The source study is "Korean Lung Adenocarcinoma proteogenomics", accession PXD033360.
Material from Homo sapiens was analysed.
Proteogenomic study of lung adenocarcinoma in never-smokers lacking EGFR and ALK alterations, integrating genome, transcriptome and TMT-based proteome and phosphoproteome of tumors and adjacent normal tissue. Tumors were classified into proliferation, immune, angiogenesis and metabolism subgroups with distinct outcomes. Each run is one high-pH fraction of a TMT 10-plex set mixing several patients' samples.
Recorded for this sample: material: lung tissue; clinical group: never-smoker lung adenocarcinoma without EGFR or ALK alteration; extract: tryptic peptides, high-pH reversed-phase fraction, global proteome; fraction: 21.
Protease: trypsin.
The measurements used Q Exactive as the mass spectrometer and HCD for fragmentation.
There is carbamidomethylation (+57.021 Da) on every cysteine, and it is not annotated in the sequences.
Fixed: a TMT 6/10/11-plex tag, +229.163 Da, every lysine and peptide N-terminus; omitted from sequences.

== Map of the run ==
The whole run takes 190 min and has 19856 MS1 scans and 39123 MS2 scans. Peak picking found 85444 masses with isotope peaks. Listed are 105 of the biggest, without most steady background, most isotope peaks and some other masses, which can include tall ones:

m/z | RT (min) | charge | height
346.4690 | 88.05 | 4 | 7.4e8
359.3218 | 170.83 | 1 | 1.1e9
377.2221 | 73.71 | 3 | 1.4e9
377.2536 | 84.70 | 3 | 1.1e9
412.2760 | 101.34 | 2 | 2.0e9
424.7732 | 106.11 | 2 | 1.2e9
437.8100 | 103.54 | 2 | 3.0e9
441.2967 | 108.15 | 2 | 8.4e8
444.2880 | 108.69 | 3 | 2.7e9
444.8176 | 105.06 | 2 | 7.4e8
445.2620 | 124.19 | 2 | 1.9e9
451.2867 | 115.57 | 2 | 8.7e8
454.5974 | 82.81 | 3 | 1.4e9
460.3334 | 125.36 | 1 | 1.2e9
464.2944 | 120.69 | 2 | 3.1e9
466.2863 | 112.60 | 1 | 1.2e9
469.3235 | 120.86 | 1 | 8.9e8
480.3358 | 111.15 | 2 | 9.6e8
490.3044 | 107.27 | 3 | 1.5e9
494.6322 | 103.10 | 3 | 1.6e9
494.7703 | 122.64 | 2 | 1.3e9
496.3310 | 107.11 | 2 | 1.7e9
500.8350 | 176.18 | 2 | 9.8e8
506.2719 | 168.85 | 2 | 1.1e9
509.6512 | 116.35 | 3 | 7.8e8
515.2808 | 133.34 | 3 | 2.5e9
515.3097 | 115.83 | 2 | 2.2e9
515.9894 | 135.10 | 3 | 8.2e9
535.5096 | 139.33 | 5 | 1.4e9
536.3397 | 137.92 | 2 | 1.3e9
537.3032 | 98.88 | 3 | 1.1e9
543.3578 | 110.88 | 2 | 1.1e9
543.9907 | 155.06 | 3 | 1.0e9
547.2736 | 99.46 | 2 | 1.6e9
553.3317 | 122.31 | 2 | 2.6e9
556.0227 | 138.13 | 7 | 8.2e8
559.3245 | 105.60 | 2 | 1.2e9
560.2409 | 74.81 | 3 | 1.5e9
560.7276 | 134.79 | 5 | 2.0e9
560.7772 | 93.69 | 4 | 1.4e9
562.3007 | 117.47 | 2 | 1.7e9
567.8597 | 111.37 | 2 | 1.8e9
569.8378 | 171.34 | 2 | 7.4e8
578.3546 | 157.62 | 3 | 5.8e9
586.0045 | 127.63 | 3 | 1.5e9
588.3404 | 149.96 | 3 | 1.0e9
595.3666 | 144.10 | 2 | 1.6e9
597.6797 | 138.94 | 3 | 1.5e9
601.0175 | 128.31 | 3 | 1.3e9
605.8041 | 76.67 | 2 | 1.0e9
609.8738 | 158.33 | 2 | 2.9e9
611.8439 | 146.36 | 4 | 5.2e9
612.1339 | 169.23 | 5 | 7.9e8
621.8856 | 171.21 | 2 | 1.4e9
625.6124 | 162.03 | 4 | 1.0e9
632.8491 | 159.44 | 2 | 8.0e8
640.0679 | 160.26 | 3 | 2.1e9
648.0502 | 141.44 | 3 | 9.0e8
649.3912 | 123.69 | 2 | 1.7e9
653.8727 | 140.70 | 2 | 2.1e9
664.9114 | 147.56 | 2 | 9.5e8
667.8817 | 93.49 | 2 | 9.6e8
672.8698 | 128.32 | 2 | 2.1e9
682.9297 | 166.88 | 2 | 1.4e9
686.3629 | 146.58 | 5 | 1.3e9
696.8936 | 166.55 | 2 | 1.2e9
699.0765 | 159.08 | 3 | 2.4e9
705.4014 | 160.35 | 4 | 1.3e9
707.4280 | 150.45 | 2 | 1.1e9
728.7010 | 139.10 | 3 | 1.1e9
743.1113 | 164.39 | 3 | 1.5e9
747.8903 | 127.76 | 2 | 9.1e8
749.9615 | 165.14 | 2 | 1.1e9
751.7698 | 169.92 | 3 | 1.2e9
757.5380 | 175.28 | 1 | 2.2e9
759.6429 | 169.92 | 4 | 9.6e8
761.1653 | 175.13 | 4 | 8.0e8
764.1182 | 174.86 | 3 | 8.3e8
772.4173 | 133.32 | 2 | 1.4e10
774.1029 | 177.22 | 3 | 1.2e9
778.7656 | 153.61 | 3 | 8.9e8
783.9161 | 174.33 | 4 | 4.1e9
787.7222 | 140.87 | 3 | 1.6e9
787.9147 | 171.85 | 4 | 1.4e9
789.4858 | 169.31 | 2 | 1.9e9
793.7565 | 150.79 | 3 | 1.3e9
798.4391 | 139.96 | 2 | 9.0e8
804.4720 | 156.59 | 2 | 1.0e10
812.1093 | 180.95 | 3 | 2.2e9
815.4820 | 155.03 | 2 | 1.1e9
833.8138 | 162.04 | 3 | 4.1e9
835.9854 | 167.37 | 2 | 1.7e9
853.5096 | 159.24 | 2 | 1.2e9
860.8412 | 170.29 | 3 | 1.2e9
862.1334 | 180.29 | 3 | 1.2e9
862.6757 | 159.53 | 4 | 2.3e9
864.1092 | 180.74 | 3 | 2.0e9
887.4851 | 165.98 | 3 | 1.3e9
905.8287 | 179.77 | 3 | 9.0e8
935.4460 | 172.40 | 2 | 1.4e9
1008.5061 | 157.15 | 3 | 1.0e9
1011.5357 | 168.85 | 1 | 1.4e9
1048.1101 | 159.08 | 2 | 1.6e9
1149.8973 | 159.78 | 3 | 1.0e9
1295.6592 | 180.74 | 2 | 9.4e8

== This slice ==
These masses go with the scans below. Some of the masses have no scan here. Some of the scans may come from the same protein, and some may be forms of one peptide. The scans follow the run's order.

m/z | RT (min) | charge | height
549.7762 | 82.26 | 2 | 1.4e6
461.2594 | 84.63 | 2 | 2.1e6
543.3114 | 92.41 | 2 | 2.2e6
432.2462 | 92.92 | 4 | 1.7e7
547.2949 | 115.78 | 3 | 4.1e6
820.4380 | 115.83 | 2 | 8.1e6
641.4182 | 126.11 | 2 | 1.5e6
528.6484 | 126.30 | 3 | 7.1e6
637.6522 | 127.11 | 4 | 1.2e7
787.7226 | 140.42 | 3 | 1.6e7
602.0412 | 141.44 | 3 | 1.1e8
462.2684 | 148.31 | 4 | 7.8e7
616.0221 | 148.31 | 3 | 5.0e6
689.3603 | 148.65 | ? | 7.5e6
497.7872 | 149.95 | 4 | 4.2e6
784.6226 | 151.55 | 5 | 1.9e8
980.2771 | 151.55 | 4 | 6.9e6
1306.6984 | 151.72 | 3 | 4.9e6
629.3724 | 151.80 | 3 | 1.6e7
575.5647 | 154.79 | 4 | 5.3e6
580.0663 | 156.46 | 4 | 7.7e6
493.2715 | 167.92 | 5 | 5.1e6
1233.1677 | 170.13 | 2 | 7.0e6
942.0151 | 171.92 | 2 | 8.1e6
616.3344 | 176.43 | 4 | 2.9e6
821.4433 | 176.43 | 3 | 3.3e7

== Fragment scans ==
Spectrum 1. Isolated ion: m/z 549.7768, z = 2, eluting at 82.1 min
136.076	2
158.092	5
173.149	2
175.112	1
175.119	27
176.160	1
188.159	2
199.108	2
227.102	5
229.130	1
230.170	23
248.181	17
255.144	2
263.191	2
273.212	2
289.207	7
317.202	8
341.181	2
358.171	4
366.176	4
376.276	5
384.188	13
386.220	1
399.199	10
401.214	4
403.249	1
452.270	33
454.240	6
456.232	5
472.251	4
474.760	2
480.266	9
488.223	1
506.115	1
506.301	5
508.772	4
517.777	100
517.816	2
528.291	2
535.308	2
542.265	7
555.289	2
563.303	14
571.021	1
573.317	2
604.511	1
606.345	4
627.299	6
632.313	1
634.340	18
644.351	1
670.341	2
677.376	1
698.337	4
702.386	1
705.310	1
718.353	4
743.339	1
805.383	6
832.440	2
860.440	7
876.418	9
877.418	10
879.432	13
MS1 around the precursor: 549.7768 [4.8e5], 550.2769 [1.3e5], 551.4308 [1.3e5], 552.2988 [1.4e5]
Peak assignments: y1 +R (175.12), y3 +PE (401.21), y4 +A (472.25), b1 +S (317.20), b2 +Y (480.27), b3 +M(ox) (627.30), b4 +A (698.34), y1-NH3 (158.09), y3-NH3 (384.19), y4-H2O (454.24), y5-CH4SO (555.29), y6-CH4SO (718.35), b3-CH4SO (563.30), b4-CH4SO (634.34), b6-CH4SO (860.44), a1 (289.21), a2 (452.27), a4 (670.34), precursor-CH4SO++ (517.78), Imm-Y (136.08), intact tag (230.17)
Rank 1: SYM(ox)APER (0.95)
From: Dual specificity mitogen-activated protein kinase kinase 2 (MAP2K2, P36507)

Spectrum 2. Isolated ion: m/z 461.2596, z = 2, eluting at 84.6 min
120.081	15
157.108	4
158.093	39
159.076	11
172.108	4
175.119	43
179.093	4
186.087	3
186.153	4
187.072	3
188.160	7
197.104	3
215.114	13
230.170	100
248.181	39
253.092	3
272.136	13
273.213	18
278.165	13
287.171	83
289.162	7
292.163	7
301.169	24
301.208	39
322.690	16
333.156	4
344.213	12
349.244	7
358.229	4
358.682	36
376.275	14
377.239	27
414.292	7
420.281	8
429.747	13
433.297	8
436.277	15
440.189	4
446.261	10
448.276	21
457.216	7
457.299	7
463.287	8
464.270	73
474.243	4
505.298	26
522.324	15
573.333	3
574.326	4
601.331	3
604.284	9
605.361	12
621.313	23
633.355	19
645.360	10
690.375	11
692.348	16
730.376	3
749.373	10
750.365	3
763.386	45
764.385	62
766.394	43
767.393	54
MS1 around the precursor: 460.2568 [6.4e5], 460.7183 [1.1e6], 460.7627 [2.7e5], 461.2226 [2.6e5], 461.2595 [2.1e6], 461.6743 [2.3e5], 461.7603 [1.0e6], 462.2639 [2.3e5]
Peak assignments: y1 +R (175.12), y3 +GG (289.16), y5 +GQ (474.24), y6 +F (621.31), b1 +A (301.21), b2 +F (448.28), b3 +G (505.30), b4 +Q (633.36), b5 +G (690.38), y1-H2O (157.11), y1-NH3 (158.09), y2-NH3 (215.11), y3-NH3 (272.14), y5-NH3 (457.22), y6-NH3 (604.28), b6-NH3 (730.38), a1 (273.21), a2 (420.28), a4 (605.36), int(FGQ) (333.16), Imm-F (120.08), intact tag (230.17)
Rank 1: AFGQGGR (0.99)
From: DCC-interacting protein 13-alpha (APPL1, Q9UKG1)

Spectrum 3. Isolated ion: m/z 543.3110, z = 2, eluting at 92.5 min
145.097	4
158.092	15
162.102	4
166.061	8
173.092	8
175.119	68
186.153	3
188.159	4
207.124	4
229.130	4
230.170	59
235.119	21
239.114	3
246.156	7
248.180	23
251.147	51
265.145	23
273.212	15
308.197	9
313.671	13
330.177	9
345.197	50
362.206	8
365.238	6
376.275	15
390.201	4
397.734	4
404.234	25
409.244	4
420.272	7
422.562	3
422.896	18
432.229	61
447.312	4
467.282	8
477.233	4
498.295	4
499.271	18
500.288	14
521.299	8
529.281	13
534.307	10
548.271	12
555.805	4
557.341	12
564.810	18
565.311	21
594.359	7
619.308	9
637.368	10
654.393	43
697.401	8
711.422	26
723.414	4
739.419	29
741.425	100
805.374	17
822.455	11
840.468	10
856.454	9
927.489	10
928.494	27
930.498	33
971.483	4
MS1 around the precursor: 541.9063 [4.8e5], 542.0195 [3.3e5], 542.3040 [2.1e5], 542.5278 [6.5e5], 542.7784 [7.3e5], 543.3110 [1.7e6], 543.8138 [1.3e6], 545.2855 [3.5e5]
Peak assignments: y1 +R (175.12), y2 +A (246.16), y5 +PIT (557.34), y6 +P (654.39), y7 +S (741.43), b1 +D (345.20), b2 +S (432.23), b3 +P (529.28), b5 +PI (739.42), b6 +T (840.47), y1-NH3 (158.09), y2-NH3 (229.13), y3-NH3 (330.18), y6-NH3 (637.37), y7-H2O (723.41), b6-H2O (822.46), a2 (404.23), a5 (711.42), precursor-H2O++ (534.31), int(TA-CO) (145.10), int(TA) (173.09), int(PPI) (308.20), int(PPIT) (409.24), intact tag (230.17)
Rank 1: DSPPITAR (0.99)
From: Pyruvate kinase PKM (PKM, P14618)

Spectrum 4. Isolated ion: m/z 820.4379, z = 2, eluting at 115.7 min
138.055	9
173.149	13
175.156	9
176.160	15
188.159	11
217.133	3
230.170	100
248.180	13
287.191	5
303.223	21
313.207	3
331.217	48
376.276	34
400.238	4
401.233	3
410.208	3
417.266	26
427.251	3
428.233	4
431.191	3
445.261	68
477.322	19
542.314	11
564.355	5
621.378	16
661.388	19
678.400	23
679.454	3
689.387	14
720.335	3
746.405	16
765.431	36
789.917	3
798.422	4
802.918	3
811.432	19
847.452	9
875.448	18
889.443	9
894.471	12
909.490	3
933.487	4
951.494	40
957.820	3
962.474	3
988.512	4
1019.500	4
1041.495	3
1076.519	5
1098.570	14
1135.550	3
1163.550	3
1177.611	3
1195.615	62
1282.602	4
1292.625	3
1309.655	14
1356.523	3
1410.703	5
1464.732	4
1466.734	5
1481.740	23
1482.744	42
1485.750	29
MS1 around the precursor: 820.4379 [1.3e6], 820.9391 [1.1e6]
Peak assignments: y1 +K (376.28), y2 +T (477.32), y3 +S (564.36), y4 +G (621.38), y5 +G (678.40), y6 +S (765.43), y7 +E (894.47), y8 +G (951.49), y9 +F (1098.57), y10 +P (1195.62), y11 +N (1309.66), b1 +T (331.22), b2 +N (445.26), b3 +P (542.31), b4 +F (689.39), b5 +G (746.41), b6 +E (875.45), b7 +S (962.47), b8 +G (1019.50), b9 +G (1076.52), b10 +S (1163.55), y8-H2O (933.49), y10-H2O (1177.61), y11-NH3 (1292.63), b2-H2O (427.25), b2-NH3 (428.23), a1 (303.22), a2 (417.27), a4 (661.39), a6 (847.45), a10 (1135.55), precursor-H2O++ (811.43), int(PFGE) (431.19), intact tag (230.17)
Rank 1: TNPFGESGGSTK (0.99)
From: DCC-interacting protein 13-alpha (APPL1, Q9UKG1)

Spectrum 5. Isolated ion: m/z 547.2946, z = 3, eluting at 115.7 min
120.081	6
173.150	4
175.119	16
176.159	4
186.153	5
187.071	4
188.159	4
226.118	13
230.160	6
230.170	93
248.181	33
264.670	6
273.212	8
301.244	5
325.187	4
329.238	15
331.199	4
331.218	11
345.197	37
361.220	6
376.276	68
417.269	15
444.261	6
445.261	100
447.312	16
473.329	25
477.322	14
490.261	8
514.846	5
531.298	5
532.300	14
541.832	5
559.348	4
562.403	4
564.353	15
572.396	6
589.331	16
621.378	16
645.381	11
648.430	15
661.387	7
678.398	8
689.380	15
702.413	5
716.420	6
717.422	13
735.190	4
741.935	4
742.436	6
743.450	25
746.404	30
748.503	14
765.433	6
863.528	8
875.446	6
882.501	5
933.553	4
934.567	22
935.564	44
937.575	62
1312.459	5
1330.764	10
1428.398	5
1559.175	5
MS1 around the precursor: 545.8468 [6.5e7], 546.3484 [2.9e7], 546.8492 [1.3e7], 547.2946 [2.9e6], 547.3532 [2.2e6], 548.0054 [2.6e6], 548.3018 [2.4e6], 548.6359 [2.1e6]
Same neutral mass as scan 4, in a different charge state and at about the same time. The peaks in common include scan 4's b5, b6, y1, y2, y3, y4, y5 and y6.
Peak assignments: y1 +K (376.28), y2 +T (477.32), y3 +S (564.35), y4 +G (621.38), y5 +G (678.40), y6 +S (765.43), b1 +T (331.22), b2 +N (445.26), b4 +PF (689.38), b5 +G (746.40), b6 +E (875.45), y2-H2O++ (230.16), a2 (417.27), a4 (661.39), Imm-F (120.08), intact tag (230.17)
Rank 1: TNPFGESGGSTK (0.99)
From: DCC-interacting protein 13-alpha (APPL1, Q9UKG1)

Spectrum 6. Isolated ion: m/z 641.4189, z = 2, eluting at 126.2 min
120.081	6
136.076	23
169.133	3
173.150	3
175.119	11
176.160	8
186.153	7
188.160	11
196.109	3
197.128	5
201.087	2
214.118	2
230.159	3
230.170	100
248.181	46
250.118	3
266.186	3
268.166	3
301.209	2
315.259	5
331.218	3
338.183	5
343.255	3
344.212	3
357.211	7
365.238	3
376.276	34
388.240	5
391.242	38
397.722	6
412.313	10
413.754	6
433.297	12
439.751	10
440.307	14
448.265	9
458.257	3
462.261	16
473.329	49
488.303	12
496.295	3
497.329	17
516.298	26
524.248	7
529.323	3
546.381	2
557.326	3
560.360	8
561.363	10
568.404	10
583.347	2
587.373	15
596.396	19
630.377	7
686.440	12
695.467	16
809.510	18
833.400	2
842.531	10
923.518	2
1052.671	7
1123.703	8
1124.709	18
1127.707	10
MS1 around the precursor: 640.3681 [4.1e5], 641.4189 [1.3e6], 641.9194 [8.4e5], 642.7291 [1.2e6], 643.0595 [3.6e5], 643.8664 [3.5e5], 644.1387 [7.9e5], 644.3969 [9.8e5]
Peak assignments: y1 +K (376.28), y2 +P (473.33), y3 +N (587.37), y4 +V (686.44), y6 +GV (842.53), b2 +PI (440.31), b3 +G (497.33), b4 +V (596.40), b5 +V (695.47), b6 +N (809.51), a2 (412.31), a4 (568.40), intact tag (230.17)
Rank 1: PIGVVNPK (0.99)
From: Neurobeachin-like protein 2 (NBEAL2, Q6ZNJ1)

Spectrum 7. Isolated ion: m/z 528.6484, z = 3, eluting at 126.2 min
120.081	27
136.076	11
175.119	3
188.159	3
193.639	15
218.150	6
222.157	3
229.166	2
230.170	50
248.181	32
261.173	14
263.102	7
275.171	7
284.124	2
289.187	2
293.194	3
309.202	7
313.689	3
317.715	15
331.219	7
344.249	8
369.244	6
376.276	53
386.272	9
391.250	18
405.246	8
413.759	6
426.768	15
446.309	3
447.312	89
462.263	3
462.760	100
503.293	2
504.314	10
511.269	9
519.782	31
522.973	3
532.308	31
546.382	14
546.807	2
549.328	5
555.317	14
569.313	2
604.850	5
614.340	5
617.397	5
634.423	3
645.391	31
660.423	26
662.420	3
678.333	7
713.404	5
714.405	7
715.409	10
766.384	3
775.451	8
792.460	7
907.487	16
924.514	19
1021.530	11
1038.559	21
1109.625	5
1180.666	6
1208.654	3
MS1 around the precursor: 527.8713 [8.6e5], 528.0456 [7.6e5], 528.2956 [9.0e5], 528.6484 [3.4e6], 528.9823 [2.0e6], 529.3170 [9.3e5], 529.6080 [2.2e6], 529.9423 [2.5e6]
Peak assignments: y1 +K (376.28), y2 +A (447.31), y3 +V (546.38), y4 +N (660.42), y5 +D (775.45), b1 +R (386.27), b1++ (193.64), b2++ +Y (275.17), b3 +I (662.42), b4++ +F (405.25), b5 +D (924.51), b5++ (462.76), b6 +N (1038.56), b6++ (519.78), b7++ +V (569.31), b8 +A (1208.65), y8-H2O (1180.67), b2-NH3 (532.31), b3-NH3 (645.39), b4-NH3 (792.46), b5-NH3 (907.49), b6-NH3 (1021.53), b6-NH3++ (511.27), a3 (634.42), precursor-NH3+++ (522.97), int(FD) (263.10), Imm-F (120.08), Imm-Y (136.08), intact tag (230.17)
Rank 1: RYIFDNVAK (0.99)
From: Reticulocalbin-1 (RCN1, Q15293)

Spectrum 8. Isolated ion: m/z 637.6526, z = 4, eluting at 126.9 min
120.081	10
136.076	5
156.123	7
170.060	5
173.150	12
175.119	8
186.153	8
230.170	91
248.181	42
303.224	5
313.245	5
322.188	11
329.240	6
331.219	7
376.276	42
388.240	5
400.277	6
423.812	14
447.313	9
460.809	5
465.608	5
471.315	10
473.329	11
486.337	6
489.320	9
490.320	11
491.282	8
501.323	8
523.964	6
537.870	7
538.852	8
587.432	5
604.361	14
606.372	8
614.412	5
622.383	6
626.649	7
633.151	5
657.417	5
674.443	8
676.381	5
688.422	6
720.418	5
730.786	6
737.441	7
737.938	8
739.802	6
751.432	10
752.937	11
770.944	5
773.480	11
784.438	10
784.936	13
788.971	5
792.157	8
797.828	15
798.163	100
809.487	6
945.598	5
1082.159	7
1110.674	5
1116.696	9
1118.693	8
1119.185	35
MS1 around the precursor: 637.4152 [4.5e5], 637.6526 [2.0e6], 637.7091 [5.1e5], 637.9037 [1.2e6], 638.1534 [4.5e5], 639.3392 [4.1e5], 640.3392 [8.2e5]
Peak assignments: y1 +K (376.28), y3++ +LK (423.81), y5++ +VE (537.87), y11++ (788.97), y15+++ (739.80), b1 +T (331.22), b2 +G (388.24), b3 +L (501.32), b4 +I (614.41), b5++ +K (486.34), b11++ (737.44), a1 (303.22), a3 (473.33), precursor-H2O++++ (633.15), intact tag (230.17), b11++ iso1 (737.94)
Rank 1: TGLIKGSGTAEVELKK (0.99)
From: Pyruvate kinase PKM (PKM, P14618)

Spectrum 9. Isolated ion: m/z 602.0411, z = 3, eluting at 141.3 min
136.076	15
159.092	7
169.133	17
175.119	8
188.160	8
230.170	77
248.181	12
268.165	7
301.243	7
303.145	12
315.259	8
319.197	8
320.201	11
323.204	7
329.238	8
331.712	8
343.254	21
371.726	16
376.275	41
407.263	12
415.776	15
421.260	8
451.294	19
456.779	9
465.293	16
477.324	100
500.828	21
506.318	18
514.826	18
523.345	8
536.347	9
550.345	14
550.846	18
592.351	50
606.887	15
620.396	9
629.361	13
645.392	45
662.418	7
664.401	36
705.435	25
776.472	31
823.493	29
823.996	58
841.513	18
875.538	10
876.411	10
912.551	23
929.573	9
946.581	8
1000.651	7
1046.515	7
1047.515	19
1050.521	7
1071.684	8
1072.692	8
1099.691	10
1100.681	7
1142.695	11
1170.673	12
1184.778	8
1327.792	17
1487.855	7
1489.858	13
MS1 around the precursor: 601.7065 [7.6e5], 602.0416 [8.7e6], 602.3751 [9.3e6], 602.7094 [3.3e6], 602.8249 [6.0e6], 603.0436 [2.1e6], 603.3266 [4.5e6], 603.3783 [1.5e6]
Peak assignments: y1 +K (376.28), y2 +T (477.32), y3 +D (592.35), y4 +L (705.44), y5 +A (776.47), y6 +V (875.54), y7 +A (946.58), y9 +PV (1142.70), b1 +L (343.25), b2 +Y (506.32), b3 +R (662.42), b3++ (331.71), b6 +PVA (929.57), b6++ (465.29), b7++ +V (514.83), b8 +A (1099.69), b8++ (550.35), b9++ +L (606.89), b10 +D (1327.79), b10++ (664.40), b3-NH3 (645.39), b4-NH3++ (371.73), b5-NH3 (841.51), b5-NH3++ (421.26), b6-NH3 (912.55), b6-NH3++ (456.78), a1 (315.26), a8 (1071.68), int(PVA) (268.17), Imm-Y (136.08), intact tag (230.17), b8++ iso1 (550.85), a8 iso1 (1072.69)
Rank 1: LYRPVAVALDTK (0.99)
From: Pyruvate kinase PKM (PKM, P14618)

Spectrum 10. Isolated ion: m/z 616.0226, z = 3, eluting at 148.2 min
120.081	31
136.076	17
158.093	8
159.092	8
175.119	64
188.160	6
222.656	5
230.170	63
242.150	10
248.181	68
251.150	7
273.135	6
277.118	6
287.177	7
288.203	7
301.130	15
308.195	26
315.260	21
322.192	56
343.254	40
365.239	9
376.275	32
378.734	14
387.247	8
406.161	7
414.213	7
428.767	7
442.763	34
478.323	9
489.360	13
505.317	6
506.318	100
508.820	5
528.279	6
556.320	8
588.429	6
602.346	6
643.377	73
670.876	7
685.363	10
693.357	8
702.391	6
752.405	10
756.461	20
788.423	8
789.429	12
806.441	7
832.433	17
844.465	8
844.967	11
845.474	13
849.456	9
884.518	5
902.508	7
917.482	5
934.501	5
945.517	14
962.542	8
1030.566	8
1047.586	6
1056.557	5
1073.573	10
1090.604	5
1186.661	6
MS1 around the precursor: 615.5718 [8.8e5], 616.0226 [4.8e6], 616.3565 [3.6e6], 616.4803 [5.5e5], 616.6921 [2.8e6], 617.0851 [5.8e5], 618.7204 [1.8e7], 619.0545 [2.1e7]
Peak assignments: y1 +R (175.12), y3++ +LR (222.66), y4++ +E (287.18), y5 +E (702.39), y6 +F (849.46), y7 +L (962.54), y8 +Q (1090.60), y9++ +L (602.35), y10++ +H (670.88), y11++ +Y (752.41), b1 +I (343.25), b2 +Y (506.32), b3 +H (643.38), b3++ (322.19), b4 +L (756.46), b4++ (378.73), b5 +Q (884.52), b5++ (442.76), y1-NH3 (158.09), y4-NH3 (556.32), y5-NH3 (685.36), y6-NH3 (832.43), y7-NH3 (945.52), y8-NH3 (1073.57), y9-NH3 (1186.66), a1 (315.26), a2 (478.32), int(LQ) (242.15), int(HL) (251.15), int(YH-CO) (273.14), int(FE) (277.12), int(YH) (301.13), int(FEE) (406.16), int(YHL) (414.21), int(EELR) (528.28), Imm-F (120.08), Imm-Y (136.08), intact tag (230.17)
Rank 1: IYHLQLFEELRR (0.99)
From: Pyruvate kinase PKM (PKM, P14618)

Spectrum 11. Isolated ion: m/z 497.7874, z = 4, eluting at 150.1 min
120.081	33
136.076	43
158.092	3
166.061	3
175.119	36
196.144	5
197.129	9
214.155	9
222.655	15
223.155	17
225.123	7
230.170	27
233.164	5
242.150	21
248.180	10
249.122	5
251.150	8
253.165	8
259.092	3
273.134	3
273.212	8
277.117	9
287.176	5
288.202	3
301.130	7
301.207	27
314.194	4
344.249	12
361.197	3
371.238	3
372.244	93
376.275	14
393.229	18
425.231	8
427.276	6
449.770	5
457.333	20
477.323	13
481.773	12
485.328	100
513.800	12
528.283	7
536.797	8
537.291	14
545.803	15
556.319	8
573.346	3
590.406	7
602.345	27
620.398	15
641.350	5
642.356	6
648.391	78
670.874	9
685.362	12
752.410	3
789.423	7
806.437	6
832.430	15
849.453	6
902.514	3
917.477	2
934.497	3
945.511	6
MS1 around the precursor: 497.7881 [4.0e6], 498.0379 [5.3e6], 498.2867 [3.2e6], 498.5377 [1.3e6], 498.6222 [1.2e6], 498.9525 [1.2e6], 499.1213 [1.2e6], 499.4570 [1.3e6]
Compared with scan 10, the neutral mass is about 142.07 Da heavier. Recurring here: scan 10's y1, y3++, y4++, y6, y9++, y10++ and y11++. Shifted by that mass, divided by the ion's charge: scan 10's b1 to 485.33 (b3 here), b2 to 648.39 (b4 here), b3++ to 393.23 (b5++ here), b4++ to 449.77 (b6++ here), b5++ to 513.80 (b7++ here).
Peak assignments: y1 +R (175.12), y3++ +LR (222.66), y4 +E (573.35), y4++ (287.18), y6 +FE (849.45), y6++ (425.23), y7++ +L (481.77), y8++ +Q (545.80), y9++ +L (602.35), y10++ +H (670.87), y11++ +Y (752.41), b1 +A (301.21), b2 +A (372.24), b3 +I (485.33), b4 +Y (648.39), b5++ +H (393.23), b6++ +L (449.77), b7++ +Q (513.80), y1-NH3 (158.09), y2-NH3 (314.19), y3-NH3 (427.28), y4-NH3 (556.32), y5-NH3 (685.36), y6-NH3 (832.43), y7-NH3 (945.51), y8-H2O++ (536.80), y8-NH3++ (537.29), a1 (273.21), a2 (344.25), a3 (457.33), a4 (620.40), int(LQ-CO) (214.16), int(HL-CO) (223.16), int(LQ) (242.15), int(FE-CO) (249.12), int(HL) (251.15), int(EE) (259.09), int(YH-CO) (273.13), int(FE) (277.12), int(YH) (301.13), Imm-F (120.08), Imm-Y (136.08), intact tag (230.17)
Rank 1: AAIYHLQLFEELRR (0.99)
From: Pyruvate kinase PKM (PKM, P14618)

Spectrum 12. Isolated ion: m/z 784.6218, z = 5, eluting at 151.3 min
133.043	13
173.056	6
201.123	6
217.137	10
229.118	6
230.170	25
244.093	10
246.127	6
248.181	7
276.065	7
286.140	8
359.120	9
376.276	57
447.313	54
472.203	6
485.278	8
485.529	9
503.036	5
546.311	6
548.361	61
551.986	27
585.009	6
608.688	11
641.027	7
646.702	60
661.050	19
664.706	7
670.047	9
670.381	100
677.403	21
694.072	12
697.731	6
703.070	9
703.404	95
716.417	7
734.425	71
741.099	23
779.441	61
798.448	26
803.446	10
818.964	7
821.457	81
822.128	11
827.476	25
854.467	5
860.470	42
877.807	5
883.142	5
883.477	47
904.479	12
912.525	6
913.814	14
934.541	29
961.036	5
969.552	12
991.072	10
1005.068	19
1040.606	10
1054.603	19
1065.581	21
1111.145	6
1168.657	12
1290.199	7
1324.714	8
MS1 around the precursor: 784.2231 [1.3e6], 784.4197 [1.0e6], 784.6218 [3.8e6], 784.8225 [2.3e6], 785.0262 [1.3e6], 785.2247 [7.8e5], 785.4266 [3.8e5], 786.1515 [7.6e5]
Peak assignments: y1 +K (376.28), y2 +A (447.31), y3 +T (548.36), y4 +E (677.40), y5 +G (734.43), y6 +S (821.46), y7 +L (934.54), y8 +M (1065.58), b11++ (827.48), b11+++ (551.99), b12+++ +V (585.01), b13++ +A (912.53), b13+++ (608.69), b14++ +N (969.55), b14+++ (646.70), b15++ +A (1005.07), b15+++ (670.38), b16++ +V (1054.60), b16+++ (703.40), b17++ +L (1111.15), b17+++ (741.10), b18++ +D (1168.66), b18+++ (779.44), b19+++ +G (798.45), b20+++ +A (822.13), b21++ +D (1290.20), b21+++ (860.47), b22+++ +C (913.81), y5-H2O (716.42), y6-H2O (803.45), b11-NH3++ (818.96), b14-NH3++ (961.04), int(DG) (173.06), int(LS) (201.12), int(LD) (229.12), int(DGA) (244.09), int(DC) (276.07), int(DVA) (286.14), int(DGAD) (359.12), Imm-C(cam) (133.04), intact tag (230.17)
Rank 1: KPRPTRAEGSDVANAVLDGADCIMLSGETAK selected as M+2 (0.99)
From: Pyruvate kinase PKM (PKM, P14618)

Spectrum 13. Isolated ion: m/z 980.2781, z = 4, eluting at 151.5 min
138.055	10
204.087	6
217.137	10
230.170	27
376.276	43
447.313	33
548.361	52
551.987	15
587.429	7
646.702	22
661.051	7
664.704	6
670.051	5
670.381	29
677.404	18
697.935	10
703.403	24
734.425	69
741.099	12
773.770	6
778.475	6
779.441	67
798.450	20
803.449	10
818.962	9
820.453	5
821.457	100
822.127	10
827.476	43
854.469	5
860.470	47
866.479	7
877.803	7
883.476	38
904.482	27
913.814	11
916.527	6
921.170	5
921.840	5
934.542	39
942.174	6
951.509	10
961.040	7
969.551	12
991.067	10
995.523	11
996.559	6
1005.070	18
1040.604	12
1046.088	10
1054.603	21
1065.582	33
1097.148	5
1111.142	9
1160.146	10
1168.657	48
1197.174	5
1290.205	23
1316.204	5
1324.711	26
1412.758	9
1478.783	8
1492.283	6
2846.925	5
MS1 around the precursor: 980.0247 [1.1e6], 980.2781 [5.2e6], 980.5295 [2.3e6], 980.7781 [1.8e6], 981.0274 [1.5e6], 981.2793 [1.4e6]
Peak assignments: y1 +K (376.28), y2 +A (447.31), y3 +T (548.36), y4 +E (677.40), y5 +G (734.43), y6 +S (821.46), y7 +L (934.54), y8 +M (1065.58), b1 +K (587.43), b8++ (697.94), b11++ +GSD (827.48), b11+++ (551.99), b14++ +VAN (969.55), b14+++ (646.70), b15++ +A (1005.07), b15+++ (670.38), b16++ +V (1054.60), b16+++ (703.40), b17++ +L (1111.14), b17+++ (741.10), b18++ +D (1168.66), b18+++ (779.44), b19++ +G (1197.17), b19+++ (798.45), b20+++ +A (822.13), b21++ +D (1290.21), b21+++ (860.47), b22+++ +C (913.81), b23+++ +I (951.51), b24++ +M (1492.28), y6-H2O (803.45), y7-H2O (916.53), b11-NH3++ (818.96), b14-NH3++ (961.04), b15-NH3++ (996.56), b16-NH3++ (1046.09), b18-NH3++ (1160.15), intact tag (230.17)
Rank 1: KPRPTRAEGSDVANAVLDGADCIMLSGETAK selected as M+1 (0.99)
From: Pyruvate kinase PKM (PKM, P14618)

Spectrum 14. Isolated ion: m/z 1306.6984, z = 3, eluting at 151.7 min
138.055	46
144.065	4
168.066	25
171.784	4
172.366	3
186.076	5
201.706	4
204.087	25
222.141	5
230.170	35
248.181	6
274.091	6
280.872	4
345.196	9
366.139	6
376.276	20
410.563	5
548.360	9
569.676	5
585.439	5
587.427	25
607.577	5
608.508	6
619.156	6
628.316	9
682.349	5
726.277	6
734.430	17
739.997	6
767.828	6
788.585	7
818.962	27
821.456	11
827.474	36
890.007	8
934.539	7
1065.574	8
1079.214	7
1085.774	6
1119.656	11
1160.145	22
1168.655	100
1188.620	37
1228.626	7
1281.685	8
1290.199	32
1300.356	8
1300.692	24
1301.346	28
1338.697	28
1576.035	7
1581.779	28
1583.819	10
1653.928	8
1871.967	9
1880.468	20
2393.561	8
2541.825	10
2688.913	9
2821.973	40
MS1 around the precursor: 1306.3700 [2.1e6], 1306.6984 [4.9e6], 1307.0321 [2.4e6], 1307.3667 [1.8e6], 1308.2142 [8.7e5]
Peak assignments: y1 +K (376.28), y3 +TA (548.36), y5 +GE (734.43), y6 +S (821.46), y7 +L (934.54), y8 +M (1065.57), y10 +CI (1338.70), y13 +GAD (1581.78), b1 +K (587.43), b11 (1653.93), b11++ (827.47), b18++ (1168.66), b21++ +GAD (1290.20), b11-NH3++ (818.96), b18-NH3++ (1160.15), b21-NH3++ (1281.69), b26-NH3++ (1583.82), precursor-H2O+++ (1300.36), precursor-NH3+++ (1300.69), intact tag (230.17)
Rank 1: KPRPTRAEGSDVANAVLDGADCIMLSGETAK selected as M+1 (0.90)
From: Pyruvate kinase PKM (PKM, P14618)

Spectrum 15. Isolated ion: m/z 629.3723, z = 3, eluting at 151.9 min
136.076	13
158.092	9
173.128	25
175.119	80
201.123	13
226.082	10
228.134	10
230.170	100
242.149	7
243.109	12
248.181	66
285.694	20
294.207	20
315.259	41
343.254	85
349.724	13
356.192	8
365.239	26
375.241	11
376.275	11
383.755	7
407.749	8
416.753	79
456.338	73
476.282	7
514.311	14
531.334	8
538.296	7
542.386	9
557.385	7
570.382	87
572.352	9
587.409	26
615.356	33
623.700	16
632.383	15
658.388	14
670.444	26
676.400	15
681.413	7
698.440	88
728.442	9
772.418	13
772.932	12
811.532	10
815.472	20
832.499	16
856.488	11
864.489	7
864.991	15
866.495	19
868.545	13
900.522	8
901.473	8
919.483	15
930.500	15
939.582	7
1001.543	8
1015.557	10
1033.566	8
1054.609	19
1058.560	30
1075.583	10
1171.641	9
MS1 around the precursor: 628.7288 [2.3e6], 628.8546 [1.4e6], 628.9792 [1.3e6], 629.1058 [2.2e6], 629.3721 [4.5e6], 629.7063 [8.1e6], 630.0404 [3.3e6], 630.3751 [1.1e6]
Peak assignments: y1 +R (175.12), y4 +SLR (531.33), y5 +T (632.38), y7 +SL (832.50), y7++ (416.75), y10 +GAD (1075.58), y10++ (538.30), b1 +I (343.25), b2 +L (456.34), b3 +N (570.38), b4 +Q (698.44), b6 +LG (868.55), b7 +A (939.58), b8 +D (1054.61), y1-NH3 (158.09), y4-NH3 (514.31), y5-NH3 (615.36), y6-NH3 (728.44), y7-NH3 (815.47), y7-H2O++ (407.75), y8-NH3 (930.50), y9-NH3 (1001.54), y10-NH3 (1058.56), y11-NH3 (1171.64), b4-NH3 (681.41), a1 (315.26), a3 (542.39), a4 (670.44), precursor-NH3+++ (623.70), int(SL-CO) (173.13), int(SL) (201.12), int(LN) (228.13), int(QL) (242.15), int(NQ) (243.11), int(LNQ) (356.19), intact tag (230.17)
Rank 1: ILNQLGADSLTSLRR (0.99)
From: Transcription factor BTF3 (BTF3, P20290)

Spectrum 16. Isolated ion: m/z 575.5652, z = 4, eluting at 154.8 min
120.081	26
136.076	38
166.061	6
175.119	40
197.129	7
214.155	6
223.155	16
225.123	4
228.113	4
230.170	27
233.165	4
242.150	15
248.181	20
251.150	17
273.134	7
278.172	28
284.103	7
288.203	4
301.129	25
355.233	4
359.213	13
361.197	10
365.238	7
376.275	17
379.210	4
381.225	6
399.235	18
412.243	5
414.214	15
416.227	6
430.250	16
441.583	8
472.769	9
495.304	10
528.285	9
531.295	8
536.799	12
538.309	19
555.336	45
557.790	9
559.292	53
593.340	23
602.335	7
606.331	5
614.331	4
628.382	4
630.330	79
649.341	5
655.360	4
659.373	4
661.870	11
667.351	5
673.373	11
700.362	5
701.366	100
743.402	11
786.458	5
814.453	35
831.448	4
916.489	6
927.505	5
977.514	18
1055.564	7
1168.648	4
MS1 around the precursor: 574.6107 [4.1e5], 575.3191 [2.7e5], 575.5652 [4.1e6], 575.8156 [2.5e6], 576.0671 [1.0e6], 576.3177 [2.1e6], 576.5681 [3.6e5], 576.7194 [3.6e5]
Peak assignments: y1 +R (175.12), y4 +E(-h2o)LR (555.34), y4++ (278.17), y6 +FE (831.45), y6++ (416.23), y7++ +L (472.77), y8++ +Q (536.80), y9++ +L (593.34), y10++ +H (661.87), y10+++ (441.58), y11++ +Y (743.40), b1 +E (359.21), b2 +A (430.25), b3 +E (559.29), b4 +A (630.33), b5 +A (701.37), b6 +I (814.45), b7 +Y (977.51), b8++ +H (557.79), b9++ +L (614.33), y4-NH3 (538.31), y5-NH3 (667.35), y7-NH3 (927.51), y8-NH3 (1055.56), y8-NH3++ (528.29), y9-NH3 (1168.65), b2-H2O (412.24), a3 (531.30), a4 (602.34), a5 (673.37), a6 (786.46), int(E(-h2o)L-CO) (197.13), int(LQ-CO) (214.16), int(HL-CO) (223.16), int(E(-h2o)L) (225.12), int(LQ) (242.15), int(HL) (251.15), int(YH-CO) (273.13), int(YH) (301.13), int(LQL) (355.23), int(HLQ) (379.21), int(E(-h2o)LR) (381.23), int(IYH) (414.21), Imm-F (120.08), Imm-Y (136.08), intact tag (230.17)
Rank 1: EAEAAIYHLQLFEE(-h2o)LRR (0.85)
From: Pyruvate kinase PKM (PKM, P14618)

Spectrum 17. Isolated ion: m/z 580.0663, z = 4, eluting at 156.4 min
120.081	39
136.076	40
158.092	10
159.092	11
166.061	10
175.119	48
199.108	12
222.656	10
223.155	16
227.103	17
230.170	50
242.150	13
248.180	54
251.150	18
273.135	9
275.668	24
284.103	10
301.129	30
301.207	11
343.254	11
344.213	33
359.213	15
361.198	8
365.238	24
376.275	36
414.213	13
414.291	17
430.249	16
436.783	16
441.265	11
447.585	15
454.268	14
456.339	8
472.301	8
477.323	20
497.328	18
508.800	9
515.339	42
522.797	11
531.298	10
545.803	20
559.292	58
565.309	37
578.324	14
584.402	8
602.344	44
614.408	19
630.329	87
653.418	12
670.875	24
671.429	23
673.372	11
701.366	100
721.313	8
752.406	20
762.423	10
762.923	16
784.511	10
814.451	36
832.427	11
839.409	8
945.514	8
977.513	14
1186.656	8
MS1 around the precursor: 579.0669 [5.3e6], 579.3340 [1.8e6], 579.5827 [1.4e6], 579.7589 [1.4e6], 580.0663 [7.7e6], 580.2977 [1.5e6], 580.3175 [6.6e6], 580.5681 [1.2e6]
Against scan 16, the neutral mass is about 18.00 Da heavier. The peaks in common include scan 16's b1, b2, b3, b4, b5, b6, b7 and y1. Moved by the same mass, divided by the ion's charge: scan 16's y8++ to 545.80, y9++ to 602.34, y10++ to 670.88, y10+++ to 447.59, y11++ to 752.41.
Peak assignments: y1 +R (175.12), y3++ +LR (222.66), y8++ (545.80), y9++ +L (602.34), y10++ +H (670.88), y10+++ (447.59), y11++ +Y (752.41), b1 +E (359.21), b2 +A (430.25), b3 +E (559.29), b4 +A (630.33), b5 +A (701.37), b6 +I (814.45), b7 +Y (977.51), y1-NH3 (158.09), y6-NH3 (832.43), y7-NH3 (945.51), y9-NH3 (1186.66), a3 (531.30), a5 (673.37), int(HL-CO) (223.16), int(LQ) (242.15), int(HL) (251.15), int(YH-CO) (273.14), int(YH) (301.13), int(IYH) (414.21), Imm-F (120.08), Imm-Y (136.08), intact tag (230.17)
Rank 1: EAEAAIYHLQLFEELRR (0.99)
From: Pyruvate kinase PKM (PKM, P14618)

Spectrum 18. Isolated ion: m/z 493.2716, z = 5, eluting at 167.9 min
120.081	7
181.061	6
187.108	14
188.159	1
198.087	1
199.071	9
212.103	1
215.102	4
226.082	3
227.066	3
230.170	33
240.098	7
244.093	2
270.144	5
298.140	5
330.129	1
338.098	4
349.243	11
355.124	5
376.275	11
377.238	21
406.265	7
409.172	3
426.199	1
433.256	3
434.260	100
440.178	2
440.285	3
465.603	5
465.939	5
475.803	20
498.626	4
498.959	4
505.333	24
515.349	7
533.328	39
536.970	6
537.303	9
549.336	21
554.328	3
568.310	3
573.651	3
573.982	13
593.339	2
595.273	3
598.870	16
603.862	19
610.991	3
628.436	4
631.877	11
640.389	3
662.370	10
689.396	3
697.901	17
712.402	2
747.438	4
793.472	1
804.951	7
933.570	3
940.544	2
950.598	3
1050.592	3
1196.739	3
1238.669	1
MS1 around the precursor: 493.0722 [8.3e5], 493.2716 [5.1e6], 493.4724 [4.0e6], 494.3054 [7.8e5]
Peak assignments: y1 +K (376.28), y5++ (440.29), y6 +A (950.60), y6++ (475.80), y7++ +F (549.34), y8 +V (1196.74), y8++ (598.87), b1 +F (377.24), b2 +G (434.26), b3 +V (533.33), b4 +E (662.37), y2-NH3 (515.35), y3-NH3 (628.44), y6-NH3 (933.57), a1 (349.24), a2 (406.27), a3 (505.33), int(DV-CO) (187.11), int(DV) (215.10), int(QD) (244.09), int(DVD) (330.13), Imm-F (120.08), intact tag (230.17)
Rank 1: FGVEQDVDM(ox)VFASFIRK (0.90)
From: Pyruvate kinase PKM (PKM, P14618)

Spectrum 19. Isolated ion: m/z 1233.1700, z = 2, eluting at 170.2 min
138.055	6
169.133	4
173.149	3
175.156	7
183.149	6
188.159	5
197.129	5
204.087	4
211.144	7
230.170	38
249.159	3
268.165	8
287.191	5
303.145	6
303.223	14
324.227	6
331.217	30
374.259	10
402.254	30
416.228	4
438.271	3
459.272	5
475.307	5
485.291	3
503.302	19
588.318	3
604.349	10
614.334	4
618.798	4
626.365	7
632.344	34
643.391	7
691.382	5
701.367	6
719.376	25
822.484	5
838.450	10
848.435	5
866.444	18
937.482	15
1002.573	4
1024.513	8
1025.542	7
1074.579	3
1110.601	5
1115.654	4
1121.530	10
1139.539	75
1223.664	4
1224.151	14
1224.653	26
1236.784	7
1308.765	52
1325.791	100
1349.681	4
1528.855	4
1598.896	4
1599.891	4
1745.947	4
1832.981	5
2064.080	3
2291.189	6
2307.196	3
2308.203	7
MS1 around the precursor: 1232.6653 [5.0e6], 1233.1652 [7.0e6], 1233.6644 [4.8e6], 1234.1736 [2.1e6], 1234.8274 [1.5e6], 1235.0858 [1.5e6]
Peak assignments: b1 +T (331.22), b2 +A (402.25), b3 +T (503.30), b4 +E (632.34), b5 +S (719.38), b6 +F (866.44), b7 +A (937.48), b8 +S (1024.51), b9 +D (1139.54), b11 +PI (1349.68), b18++ (1074.58), y8-H2O (822.48), y12-H2O (1308.77), b3-H2O (485.29), b4-H2O (614.33), b5-H2O (701.37), b6-H2O (848.44), b9-H2O (1121.53), a1 (303.22), a2 (374.26), a3 (475.31), a4 (604.35), a5 (691.38), a6 (838.45), precursor-H2O++ (1224.15), precursor-NH3++ (1224.65), int(PV-CO) (169.13), int(PI-CO) (183.15), int(PV) (197.13), int(PI) (211.14), int(PVA) (268.17), int(PIL) (324.23), int(PVAVA) (438.27), int(PILYR) (643.39), intact tag (230.17)
Rank 1: TATESFASDPILYRPVAVALD (0.90)
From: Pyruvate kinase PKM (PKM, P14618)

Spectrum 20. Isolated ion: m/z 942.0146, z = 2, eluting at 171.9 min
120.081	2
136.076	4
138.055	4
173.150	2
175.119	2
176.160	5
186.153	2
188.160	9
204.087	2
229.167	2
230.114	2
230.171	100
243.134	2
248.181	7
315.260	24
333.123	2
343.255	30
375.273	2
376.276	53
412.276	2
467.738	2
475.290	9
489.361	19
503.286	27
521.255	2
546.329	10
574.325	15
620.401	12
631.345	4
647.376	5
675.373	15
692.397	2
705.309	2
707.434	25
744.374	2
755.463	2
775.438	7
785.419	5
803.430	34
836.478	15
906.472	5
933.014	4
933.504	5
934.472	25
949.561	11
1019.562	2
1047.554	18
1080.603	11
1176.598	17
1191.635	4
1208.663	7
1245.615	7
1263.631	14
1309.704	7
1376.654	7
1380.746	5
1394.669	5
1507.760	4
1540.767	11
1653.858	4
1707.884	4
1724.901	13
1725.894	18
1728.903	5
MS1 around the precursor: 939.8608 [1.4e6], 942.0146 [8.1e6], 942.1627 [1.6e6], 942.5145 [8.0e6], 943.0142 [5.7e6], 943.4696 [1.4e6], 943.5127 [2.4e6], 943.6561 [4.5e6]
Peak assignments: y1 +K (376.28), y2 +I (489.36), y3 +M (620.40), y4 +S (707.43), y5 +E (836.48), y6 +L (949.56), y7 +M (1080.60), y8 +Q (1208.66), y9 +T (1309.70), y10 +A (1380.75), y11 +C (1540.77), b1 +I (343.26), b2 +C (503.29), b3 +A (574.33), b4 +T (675.37), b5 +Q (803.43), b6 +M (934.47), b7 +L (1047.55), b8 +E (1176.60), b9 +S (1263.63), b10 +M (1394.67), b11 +I (1507.76), y8-NH3 (1191.64), b5-H2O (785.42), b9-H2O (1245.62), b10-H2O (1376.65), a1 (315.26), a3 (546.33), a4 (647.38), a5 (775.44), a6 (906.47), a7 (1019.56), precursor-H2O++ (933.01), precursor-NH3++ (933.50), int(TQ) (230.11), int(LE) (243.13), int(CAT) (333.12), intact tag (230.17)
Rank 1: ICATQMLESMIK (0.99)
From: Pyruvate kinase PKM (PKM, P14618)

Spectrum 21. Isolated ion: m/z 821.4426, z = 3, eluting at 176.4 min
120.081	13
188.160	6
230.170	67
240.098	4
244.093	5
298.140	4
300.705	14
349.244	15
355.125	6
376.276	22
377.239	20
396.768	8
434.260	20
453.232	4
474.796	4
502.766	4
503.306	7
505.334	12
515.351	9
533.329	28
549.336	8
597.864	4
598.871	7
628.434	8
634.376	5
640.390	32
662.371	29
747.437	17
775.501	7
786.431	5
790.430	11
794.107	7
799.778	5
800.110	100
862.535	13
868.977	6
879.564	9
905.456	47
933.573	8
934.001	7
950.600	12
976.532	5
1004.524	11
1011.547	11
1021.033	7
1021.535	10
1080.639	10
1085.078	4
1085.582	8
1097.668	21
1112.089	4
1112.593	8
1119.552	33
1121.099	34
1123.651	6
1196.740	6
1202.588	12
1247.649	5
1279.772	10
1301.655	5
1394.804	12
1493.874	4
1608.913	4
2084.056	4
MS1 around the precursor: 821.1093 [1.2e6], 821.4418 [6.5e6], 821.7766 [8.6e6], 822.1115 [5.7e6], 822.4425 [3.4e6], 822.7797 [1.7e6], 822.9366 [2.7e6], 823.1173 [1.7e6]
The same neutral mass as scan 18, at another charge, but 8 min later. Recurring here: scan 18's b2, b3, b4, y1, y6, y7++, y8 and y8++.
Peak assignments: y1 +K (376.28), y4++ +FIR (396.77), y5 +S (879.56), y6 +A (950.60), y7 +F (1097.67), y7++ (549.34), y8 +V (1196.74), y8++ (598.87), b1 +F (377.24), b2 +G (434.26), b3 +V (533.33), b4 +E (662.37), b5 +Q (790.43), b6 +D (905.46), b7 +V (1004.52), b8 +D (1119.55), y2-NH3 (515.35), y3-NH3 (628.43), y4-NH3 (775.50), y5-NH3 (862.54), y6-NH3 (933.57), y7-NH3 (1080.64), y9-CH4SO (1279.77), y10-CH4SO (1394.80), y11-CH4SO (1493.87), b9-CH4SO (1202.59), b10-CH4SO (1301.66), a1 (349.24), a3 (505.33), a4 (634.38), a7 (976.53), precursor-CH4SO+++ (800.11), int(QD) (244.09), Imm-F (120.08), intact tag (230.17)
Rank 1: FGVEQDVDM(ox)VFASFIRK (0.99)
From: Pyruvate kinase PKM (PKM, P14618)

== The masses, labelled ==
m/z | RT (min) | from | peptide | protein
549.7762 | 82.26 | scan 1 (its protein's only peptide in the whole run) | SYM(ox)APER | MAP2K2 (rests on one peptide)
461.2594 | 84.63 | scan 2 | AFGQGGR | APPL1
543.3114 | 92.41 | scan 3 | DSPPITAR | PKM
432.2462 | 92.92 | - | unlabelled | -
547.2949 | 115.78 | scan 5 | TNPFGESGGSTK | APPL1
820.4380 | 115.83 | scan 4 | TNPFGESGGSTK | APPL1
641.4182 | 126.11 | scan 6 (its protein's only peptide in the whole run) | PIGVVNPK | NBEAL2 (rests on one peptide)
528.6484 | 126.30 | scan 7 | RYIFDNVAK | RCN1
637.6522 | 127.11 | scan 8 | TGLIKGSGTAEVELKK | PKM
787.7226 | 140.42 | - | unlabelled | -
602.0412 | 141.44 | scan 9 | LYRPVAVALDTK | PKM
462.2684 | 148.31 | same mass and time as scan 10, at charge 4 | IYHLQLFEELRR | PKM
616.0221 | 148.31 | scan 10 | IYHLQLFEELRR | PKM
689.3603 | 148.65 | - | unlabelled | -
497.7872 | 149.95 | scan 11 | AAIYHLQLFEELRR | PKM
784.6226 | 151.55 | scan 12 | KPRPTRAEGSDVANAVLDGADCIMLSGETAK selected as M+2 | PKM
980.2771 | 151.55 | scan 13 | KPRPTRAEGSDVANAVLDGADCIMLSGETAK selected as M+1 | PKM
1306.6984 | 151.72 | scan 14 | KPRPTRAEGSDVANAVLDGADCIMLSGETAK selected as M+1 | PKM
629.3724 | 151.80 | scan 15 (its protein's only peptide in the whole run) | ILNQLGADSLTSLRR | BTF3 (rests on one peptide)
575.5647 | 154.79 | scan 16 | EAEAAIYHLQLFEE(-h2o)LRR | PKM
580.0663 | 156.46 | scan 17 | EAEAAIYHLQLFEELRR | PKM
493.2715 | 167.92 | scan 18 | FGVEQDVDM(ox)VFASFIRK | PKM
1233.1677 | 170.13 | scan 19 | TATESFASDPILYRPVAVALD | PKM
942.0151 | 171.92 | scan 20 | ICATQMLESMIK | PKM
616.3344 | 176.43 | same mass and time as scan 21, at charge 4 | FGVEQDVDM(ox)VFASFIRK | PKM
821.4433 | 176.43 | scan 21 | FGVEQDVDM(ox)VFASFIRK | PKM

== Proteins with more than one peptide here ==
- Scans 2, 4 and 5: 2 peptides of DCC-interacting protein 13-alpha (APPL1, Q9UKG1). These scans cover residues 471-477 and 479-490 of its 709 residues.
- Scans 3, 8, 9, 10, 11, 12, 13, 14, 16, 17, 18, 19, 20 and 21: 10 peptides of Pyruvate kinase PKM (PKM, P14618). These scans cover residues 36-43, 93-115, 121-136, 231-247, 325-367 and 384-400 of its 531 residues.